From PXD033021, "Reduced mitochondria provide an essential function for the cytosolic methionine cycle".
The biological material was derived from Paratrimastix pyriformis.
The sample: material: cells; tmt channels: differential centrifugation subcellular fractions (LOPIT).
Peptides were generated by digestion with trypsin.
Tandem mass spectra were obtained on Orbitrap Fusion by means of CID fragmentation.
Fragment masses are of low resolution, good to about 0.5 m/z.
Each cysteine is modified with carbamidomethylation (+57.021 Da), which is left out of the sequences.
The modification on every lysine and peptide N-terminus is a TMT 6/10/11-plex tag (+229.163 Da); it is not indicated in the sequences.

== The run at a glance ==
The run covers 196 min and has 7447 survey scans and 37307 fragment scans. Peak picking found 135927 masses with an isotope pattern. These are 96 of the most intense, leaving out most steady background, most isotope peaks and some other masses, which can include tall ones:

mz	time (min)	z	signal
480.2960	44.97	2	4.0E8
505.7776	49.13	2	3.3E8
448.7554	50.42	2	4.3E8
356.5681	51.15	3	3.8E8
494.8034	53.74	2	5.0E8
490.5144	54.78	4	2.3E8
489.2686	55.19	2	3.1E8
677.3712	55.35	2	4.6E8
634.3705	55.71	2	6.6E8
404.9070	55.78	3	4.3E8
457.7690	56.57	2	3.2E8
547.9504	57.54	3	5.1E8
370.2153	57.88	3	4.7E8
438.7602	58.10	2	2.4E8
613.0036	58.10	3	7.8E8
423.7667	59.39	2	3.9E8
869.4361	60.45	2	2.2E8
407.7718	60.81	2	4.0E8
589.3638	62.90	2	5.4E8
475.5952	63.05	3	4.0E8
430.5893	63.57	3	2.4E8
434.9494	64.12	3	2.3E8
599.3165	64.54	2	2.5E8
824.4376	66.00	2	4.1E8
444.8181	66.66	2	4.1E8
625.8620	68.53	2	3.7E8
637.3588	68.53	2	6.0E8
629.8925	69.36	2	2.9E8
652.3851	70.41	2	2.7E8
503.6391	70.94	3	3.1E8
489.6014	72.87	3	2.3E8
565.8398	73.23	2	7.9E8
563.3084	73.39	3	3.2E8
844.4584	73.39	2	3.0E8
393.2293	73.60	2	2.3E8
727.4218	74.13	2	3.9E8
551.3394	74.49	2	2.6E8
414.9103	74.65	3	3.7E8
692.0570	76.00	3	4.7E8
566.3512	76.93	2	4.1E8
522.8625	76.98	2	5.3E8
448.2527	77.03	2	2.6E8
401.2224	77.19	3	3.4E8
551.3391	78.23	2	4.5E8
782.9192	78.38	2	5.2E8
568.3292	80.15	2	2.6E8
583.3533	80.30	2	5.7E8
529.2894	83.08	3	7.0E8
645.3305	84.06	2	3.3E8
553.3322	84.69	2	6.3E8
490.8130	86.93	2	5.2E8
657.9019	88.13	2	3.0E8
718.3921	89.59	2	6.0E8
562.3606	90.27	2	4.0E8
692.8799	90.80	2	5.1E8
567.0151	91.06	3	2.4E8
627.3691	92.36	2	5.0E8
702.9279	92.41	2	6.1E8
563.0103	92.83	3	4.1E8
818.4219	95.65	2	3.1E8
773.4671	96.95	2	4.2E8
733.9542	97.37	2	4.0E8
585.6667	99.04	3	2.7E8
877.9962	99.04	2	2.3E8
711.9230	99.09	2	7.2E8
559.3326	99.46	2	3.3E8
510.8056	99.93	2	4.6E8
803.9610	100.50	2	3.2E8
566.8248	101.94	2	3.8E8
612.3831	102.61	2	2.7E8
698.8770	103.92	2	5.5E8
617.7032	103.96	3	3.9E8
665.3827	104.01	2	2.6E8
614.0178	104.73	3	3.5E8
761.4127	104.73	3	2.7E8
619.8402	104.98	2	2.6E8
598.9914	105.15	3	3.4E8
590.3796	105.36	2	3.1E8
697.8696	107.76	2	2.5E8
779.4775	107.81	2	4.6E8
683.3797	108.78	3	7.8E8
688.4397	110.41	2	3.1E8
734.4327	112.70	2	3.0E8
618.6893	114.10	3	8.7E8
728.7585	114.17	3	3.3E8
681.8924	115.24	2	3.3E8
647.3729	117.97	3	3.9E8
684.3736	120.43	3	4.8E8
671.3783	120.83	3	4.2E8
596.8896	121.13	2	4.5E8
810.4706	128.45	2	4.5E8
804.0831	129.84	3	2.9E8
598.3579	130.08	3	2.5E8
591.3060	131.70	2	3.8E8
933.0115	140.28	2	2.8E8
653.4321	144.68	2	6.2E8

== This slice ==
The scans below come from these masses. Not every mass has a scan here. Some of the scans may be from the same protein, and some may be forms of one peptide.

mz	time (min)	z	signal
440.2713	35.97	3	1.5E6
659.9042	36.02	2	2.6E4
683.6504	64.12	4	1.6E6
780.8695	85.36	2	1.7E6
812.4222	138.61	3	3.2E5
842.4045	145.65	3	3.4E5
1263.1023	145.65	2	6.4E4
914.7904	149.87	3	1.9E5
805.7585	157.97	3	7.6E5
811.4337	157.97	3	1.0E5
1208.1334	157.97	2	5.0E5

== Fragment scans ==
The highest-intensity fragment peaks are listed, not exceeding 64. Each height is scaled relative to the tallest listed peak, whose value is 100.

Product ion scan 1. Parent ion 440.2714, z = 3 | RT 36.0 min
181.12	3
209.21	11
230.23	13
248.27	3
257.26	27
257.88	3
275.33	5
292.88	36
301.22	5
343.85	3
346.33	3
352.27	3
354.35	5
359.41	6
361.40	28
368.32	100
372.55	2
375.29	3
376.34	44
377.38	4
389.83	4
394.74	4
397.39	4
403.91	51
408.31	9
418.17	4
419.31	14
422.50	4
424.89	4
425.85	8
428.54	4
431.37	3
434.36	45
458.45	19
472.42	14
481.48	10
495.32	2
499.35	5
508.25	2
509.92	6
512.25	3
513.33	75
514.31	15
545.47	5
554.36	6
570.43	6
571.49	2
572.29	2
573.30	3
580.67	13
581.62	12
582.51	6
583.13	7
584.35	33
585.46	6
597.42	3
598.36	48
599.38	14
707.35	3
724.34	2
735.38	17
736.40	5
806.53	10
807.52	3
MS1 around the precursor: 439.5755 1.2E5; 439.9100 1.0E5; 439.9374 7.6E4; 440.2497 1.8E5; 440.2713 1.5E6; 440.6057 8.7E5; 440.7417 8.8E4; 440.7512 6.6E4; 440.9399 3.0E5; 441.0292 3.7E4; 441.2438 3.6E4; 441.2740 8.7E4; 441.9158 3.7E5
Plausible peptides:
#1 APTVHAHK (confidence 0.99)
Protein: Phospholipase B-like (PAPYR_2975, A0ABQ8UNI6)
Labelled peaks:
376.34,y1
513.33,y2
257.26,y2²⁺
584.35,y3
292.88,y3²⁺
361.40,y4²⁺
509.92,y7²⁺
301.22,b1
499.35,b3
598.36,b4
735.38,b5
368.32,b5²⁺
806.53,b6
403.91,b6²⁺
472.42,b7²⁺
495.32,y2-H2O
434.36,precursor-H2O³⁺
377.38,y1 13C
514.31,y2 13C
585.46,y3 13C
599.38,b4 13C
736.40,b5 13C
807.52,b6 13C

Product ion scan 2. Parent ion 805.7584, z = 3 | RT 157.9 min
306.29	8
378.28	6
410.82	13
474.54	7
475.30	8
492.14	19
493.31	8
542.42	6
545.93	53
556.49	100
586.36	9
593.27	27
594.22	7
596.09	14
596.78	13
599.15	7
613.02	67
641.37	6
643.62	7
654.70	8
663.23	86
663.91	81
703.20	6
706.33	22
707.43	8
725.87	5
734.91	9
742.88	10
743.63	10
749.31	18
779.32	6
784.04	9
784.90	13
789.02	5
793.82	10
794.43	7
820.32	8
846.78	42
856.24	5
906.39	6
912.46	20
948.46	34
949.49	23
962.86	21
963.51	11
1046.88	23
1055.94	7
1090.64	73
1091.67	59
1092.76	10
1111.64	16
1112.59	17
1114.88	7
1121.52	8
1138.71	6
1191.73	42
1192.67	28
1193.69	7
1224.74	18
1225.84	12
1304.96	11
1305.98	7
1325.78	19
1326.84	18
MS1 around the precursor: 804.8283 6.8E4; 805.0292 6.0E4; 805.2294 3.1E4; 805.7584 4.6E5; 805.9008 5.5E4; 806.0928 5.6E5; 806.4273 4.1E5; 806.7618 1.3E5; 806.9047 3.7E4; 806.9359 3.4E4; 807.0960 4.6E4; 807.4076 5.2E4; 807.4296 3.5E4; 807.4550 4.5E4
Plausible peptides:
#1 NELYAQYITPSTVLTWMR (confidence 0.99)
Protein: Phospholipase B-like (PAPYR_2975, A0ABQ8UNI6)
Labelled peaks:
306.29,y2
492.14,y3
593.27,y4
706.33,y5
1090.64,y9
545.93,y9²⁺
1191.73,y10
596.78,y10²⁺
1304.96,y11
586.36,b3
749.31,b4
820.32,b5
410.82,b5²⁺
948.46,b6
1111.64,b7
556.49,b7²⁺
1224.74,b8
613.02,b8²⁺
1325.78,b9
663.23,b9²⁺
912.46,b14²⁺
962.86,b15²⁺
846.78,b13-H2O²⁺
493.31,y3 13C
594.22,y4 13C
707.43,y5 13C
949.49,b6 13C
1091.67,y9 13C
1192.67,y10 13C
1225.84,b8 13C
1305.98,y11 13C
1326.84,b9 13C

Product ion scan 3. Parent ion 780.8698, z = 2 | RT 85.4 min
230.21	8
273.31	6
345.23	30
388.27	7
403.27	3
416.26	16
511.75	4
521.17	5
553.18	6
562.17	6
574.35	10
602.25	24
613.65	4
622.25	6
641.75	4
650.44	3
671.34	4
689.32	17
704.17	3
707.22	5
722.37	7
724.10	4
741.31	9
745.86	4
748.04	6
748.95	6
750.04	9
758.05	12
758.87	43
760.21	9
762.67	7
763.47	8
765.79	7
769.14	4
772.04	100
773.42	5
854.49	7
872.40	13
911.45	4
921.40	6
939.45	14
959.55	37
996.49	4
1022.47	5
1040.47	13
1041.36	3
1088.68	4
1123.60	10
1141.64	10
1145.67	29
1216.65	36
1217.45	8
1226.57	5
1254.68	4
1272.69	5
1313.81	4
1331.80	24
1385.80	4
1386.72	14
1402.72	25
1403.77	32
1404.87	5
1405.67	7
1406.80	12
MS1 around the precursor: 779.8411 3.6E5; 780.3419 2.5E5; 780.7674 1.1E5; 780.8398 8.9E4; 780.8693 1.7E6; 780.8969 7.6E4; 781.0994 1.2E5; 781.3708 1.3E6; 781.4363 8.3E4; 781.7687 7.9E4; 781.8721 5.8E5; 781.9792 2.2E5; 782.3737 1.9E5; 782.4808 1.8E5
Plausible peptides:
#1 DAWSSYTTMNR (confidence 0.99)
Protein: Phospholipase B-like (PAPYR_2975, A0ABQ8UNI6)
Labelled peaks:
521.17,y4
622.25,y5
872.40,y7
959.55,y8
1145.67,y9
1216.65,y10
345.23,b1
416.26,b2
602.25,b3
689.32,b4
939.45,b6
1040.47,b7
1141.64,b8
1272.69,b9
1386.72,b10
403.27,y3-NH3
854.49,y7-H2O
671.34,b4-H2O
921.40,b6-H2O
1022.47,b7-H2O
1123.60,b8-H2O
1254.68,b9-H2O
388.27,a2
574.35,a3
911.45,a6
772.04,precursor-H2O²⁺
1041.36,b7 13C
1217.45,y10 13C

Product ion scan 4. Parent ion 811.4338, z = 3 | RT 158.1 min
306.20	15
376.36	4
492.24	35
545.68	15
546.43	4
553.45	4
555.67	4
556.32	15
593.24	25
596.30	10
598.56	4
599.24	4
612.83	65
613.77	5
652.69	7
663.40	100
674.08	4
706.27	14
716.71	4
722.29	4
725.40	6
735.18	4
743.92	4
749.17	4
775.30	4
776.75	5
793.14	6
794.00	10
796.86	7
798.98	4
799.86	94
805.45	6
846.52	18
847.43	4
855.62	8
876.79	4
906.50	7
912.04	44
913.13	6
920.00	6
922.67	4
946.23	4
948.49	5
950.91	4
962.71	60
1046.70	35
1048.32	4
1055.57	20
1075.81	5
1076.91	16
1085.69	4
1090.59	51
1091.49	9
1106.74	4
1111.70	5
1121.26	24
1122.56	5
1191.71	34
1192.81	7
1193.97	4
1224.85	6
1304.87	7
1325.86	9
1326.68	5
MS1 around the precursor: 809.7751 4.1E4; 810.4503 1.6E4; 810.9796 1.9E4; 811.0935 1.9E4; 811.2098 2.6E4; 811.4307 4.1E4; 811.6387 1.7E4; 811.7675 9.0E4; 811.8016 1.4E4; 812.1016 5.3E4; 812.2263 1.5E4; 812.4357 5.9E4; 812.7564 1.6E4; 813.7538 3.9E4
Plausible peptides:
#1 NELYAQYITPSTVLTWM[Oxidation]R selected as M+1 (confidence 0.55)
Protein: Phospholipase B-like (PAPYR_2975, A0ABQ8UNI6), if the peptide is right
Labelled peaks:
722.29,y5
922.67,y7
1106.74,y9
948.49,b6
1111.70,b7
556.32,b7²⁺
612.83,b8²⁺
1325.86,b9
663.40,b9²⁺
855.62,b13²⁺
912.04,b14²⁺
962.71,b15²⁺
1055.57,b16²⁺
846.52,b13-H2O²⁺
1046.70,b16-H2O²⁺
1326.68,b9 13C

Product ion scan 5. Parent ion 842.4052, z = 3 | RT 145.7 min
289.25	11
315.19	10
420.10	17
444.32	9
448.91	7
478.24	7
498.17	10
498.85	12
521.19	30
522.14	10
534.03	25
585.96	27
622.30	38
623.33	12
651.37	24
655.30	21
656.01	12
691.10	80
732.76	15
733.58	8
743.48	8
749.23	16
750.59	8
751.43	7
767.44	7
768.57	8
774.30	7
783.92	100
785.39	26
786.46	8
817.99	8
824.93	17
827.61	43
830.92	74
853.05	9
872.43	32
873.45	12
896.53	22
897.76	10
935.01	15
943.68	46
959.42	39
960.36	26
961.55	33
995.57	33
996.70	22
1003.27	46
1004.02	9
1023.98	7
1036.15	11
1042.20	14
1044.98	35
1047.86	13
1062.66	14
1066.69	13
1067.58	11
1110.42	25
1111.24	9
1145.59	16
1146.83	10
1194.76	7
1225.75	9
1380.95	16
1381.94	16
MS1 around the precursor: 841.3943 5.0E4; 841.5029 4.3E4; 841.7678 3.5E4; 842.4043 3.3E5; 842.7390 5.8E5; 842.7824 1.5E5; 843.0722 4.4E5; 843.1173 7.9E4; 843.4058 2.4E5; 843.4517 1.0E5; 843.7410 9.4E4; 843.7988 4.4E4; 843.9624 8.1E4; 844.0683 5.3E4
Against scan 3, this peptide measures about 964.47 Da heavier. Shared peaks include that scan's y4, y5, y7, y8 and y9.
Plausible peptides:
#1 GFTDVFVAQDAWSSYTTMNR (confidence 0.99)
Protein: Phospholipase B-like (PAPYR_2975, A0ABQ8UNI6)
Labelled peaks:
289.25,y2
420.10,y3
521.19,y4
622.30,y5
785.39,y6
872.43,y7
959.42,y8
1145.59,y9
896.53,b6
448.91,b6²⁺
995.57,b7
1066.69,b8
1194.76,b9
655.30,b10²⁺
691.10,b11²⁺
783.92,b12²⁺
827.61,b13²⁺
1003.27,b16²⁺
767.44,y6-H2O
943.68,b15-H2O²⁺
522.14,y4 13C
623.33,y5 13C
786.46,y6 13C
873.45,y7 13C
960.36,y8 13C
996.70,b7 13C
1067.58,b8 13C

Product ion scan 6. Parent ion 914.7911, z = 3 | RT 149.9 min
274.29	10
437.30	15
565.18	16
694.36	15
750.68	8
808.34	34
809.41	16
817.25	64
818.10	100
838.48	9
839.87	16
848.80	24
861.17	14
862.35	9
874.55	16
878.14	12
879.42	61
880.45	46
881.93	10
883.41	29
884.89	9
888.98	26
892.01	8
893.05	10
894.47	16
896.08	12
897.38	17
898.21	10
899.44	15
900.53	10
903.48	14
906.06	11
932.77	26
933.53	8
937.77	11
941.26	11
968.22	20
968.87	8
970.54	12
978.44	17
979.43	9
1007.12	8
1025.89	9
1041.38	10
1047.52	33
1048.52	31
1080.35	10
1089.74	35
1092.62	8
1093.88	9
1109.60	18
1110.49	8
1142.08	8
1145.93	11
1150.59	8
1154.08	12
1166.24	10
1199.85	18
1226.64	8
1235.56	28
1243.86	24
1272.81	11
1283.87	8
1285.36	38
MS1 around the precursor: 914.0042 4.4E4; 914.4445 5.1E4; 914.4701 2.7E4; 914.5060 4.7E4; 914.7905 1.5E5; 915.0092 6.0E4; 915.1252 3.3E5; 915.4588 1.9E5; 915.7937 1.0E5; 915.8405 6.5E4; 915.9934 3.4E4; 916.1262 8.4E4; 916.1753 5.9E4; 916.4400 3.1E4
Plausible peptides:
#1 YGDQWPAPVLNYMVANEQYVR (confidence 0.99)
Protein: Phospholipase B-like (PAPYR_2975, A0ABQ8UNI6)
Labelled peaks:
437.30,y3
694.36,y5
808.34,y6
978.44,y8
1109.60,y9
750.68,y12²⁺
1047.52,b7
817.25,b12²⁺
968.22,b15²⁺
1235.56,b19²⁺
1092.62,y9-NH3
565.18,b3 or y4
879.42,y7 or b5
932.77,y16²⁺ or b14²⁺
1089.74,y18²⁺ or b17²⁺
809.41,y6 13C
979.43,y8 13C
1110.49,y9 13C

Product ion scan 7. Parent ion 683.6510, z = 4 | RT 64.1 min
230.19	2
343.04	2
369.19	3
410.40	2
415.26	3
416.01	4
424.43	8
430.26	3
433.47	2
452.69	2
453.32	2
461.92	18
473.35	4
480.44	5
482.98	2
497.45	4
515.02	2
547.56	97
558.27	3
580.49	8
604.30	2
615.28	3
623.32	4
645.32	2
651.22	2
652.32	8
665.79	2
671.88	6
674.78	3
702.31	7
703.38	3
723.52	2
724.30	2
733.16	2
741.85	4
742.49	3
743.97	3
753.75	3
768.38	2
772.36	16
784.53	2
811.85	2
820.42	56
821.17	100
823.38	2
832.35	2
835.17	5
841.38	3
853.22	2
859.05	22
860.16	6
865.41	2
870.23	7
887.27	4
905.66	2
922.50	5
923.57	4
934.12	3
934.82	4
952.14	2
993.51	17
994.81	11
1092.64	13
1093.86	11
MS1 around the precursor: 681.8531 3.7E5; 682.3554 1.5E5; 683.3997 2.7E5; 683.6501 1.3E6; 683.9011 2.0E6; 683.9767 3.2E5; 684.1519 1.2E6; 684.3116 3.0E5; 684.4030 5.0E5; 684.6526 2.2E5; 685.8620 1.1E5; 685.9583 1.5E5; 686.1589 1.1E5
Plausible peptides:
#1 AEQGSYGAVPPKEEKPK (confidence 0.99)
Protein: Integral membrane protein (PAPYR_933, A0ABQ8UU03)
Labelled peaks:
473.35,y2
772.36,y7²⁺
820.42,y8²⁺
547.56,y8³⁺
870.23,y9²⁺
905.66,y10²⁺
934.12,y11²⁺
430.26,b2
558.27,b3
615.28,b4
702.31,b5
865.41,b6
922.50,b7
461.92,b7²⁺
993.51,b8
497.45,b8²⁺
1092.64,b9
703.38,b5 13C
923.57,b7 13C

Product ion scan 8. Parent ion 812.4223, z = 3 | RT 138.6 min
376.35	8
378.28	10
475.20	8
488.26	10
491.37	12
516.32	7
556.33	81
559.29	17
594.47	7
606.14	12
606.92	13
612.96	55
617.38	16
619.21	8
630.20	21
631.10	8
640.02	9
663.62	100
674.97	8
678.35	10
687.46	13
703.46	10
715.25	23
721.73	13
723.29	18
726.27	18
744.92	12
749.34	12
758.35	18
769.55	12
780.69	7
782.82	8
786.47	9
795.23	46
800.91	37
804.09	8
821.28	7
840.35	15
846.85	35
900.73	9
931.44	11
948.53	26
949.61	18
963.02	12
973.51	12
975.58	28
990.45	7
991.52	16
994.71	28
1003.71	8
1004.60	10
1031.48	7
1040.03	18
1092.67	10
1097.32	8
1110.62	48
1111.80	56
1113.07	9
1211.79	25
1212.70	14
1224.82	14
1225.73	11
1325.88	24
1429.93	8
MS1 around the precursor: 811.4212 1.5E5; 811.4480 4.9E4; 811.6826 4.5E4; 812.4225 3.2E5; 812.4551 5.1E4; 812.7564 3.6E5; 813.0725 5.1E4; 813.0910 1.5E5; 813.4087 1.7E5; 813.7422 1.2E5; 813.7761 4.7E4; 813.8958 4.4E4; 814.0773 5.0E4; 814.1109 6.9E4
Plausible peptides:
#1 NELYAQYITPSTVLTW[Trp->Kynurenin]M[Oxidation]R (confidence 0.35)
Protein: Phospholipase B-like (PAPYR_2975, A0ABQ8UNI6), if the peptide is right
Labelled peaks:
726.27,y5
1110.62,y9
1211.79,y10
749.34,b4
948.53,b6
1111.80,b7
1224.82,b8
1325.88,b9
663.62,b9²⁺
931.44,b6-NH3
846.85,b13-H2O²⁺
612.96,b8²⁺ or y4
949.61,b6 13C
1212.70,y10 13C
1225.73,b8 13C

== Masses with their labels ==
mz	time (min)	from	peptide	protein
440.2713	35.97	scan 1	APTVHAHK	Phospholipase B-like (A0ABQ8UNI6)
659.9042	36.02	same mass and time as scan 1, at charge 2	APTVHAHK	Phospholipase B-like (A0ABQ8UNI6)
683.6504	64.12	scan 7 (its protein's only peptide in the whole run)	AEQGSYGAVPPKEEKPK	Integral membrane protein (A0ABQ8UU03) (rests on one peptide)
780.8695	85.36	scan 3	DAWSSYTTMNR	Phospholipase B-like (A0ABQ8UNI6)
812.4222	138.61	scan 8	NELYAQYITPSTVLTW[Trp->Kynurenin]M[Oxidation]R (only a guess)	Phospholipase B-like (A0ABQ8UNI6), if the peptide is right
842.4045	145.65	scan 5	GFTDVFVAQDAWSSYTTMNR	Phospholipase B-like (A0ABQ8UNI6)
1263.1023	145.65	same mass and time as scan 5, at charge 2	GFTDVFVAQDAWSSYTTMNR	Phospholipase B-like (A0ABQ8UNI6)
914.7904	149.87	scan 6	YGDQWPAPVLNYMVANEQYVR	Phospholipase B-like (A0ABQ8UNI6)
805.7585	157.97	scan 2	NELYAQYITPSTVLTWMR	Phospholipase B-like (A0ABQ8UNI6)
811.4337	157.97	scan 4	NELYAQYITPSTVLTWM[Oxidation]R selected as M+1 (uncertain)	Phospholipase B-like (A0ABQ8UNI6), if the peptide is right
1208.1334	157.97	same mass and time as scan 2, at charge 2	NELYAQYITPSTVLTWMR	Phospholipase B-like (A0ABQ8UNI6)

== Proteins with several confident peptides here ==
- Scans 1, 2, 3, 5 and 6: 5 peptides of Phospholipase B-like (PAPYR_2975, A0ABQ8UNI6). These scans cover residues 107-127, 226-245, 256-263 and 298-315 of its 619 residues. Scans 4 and 8 may belong here too.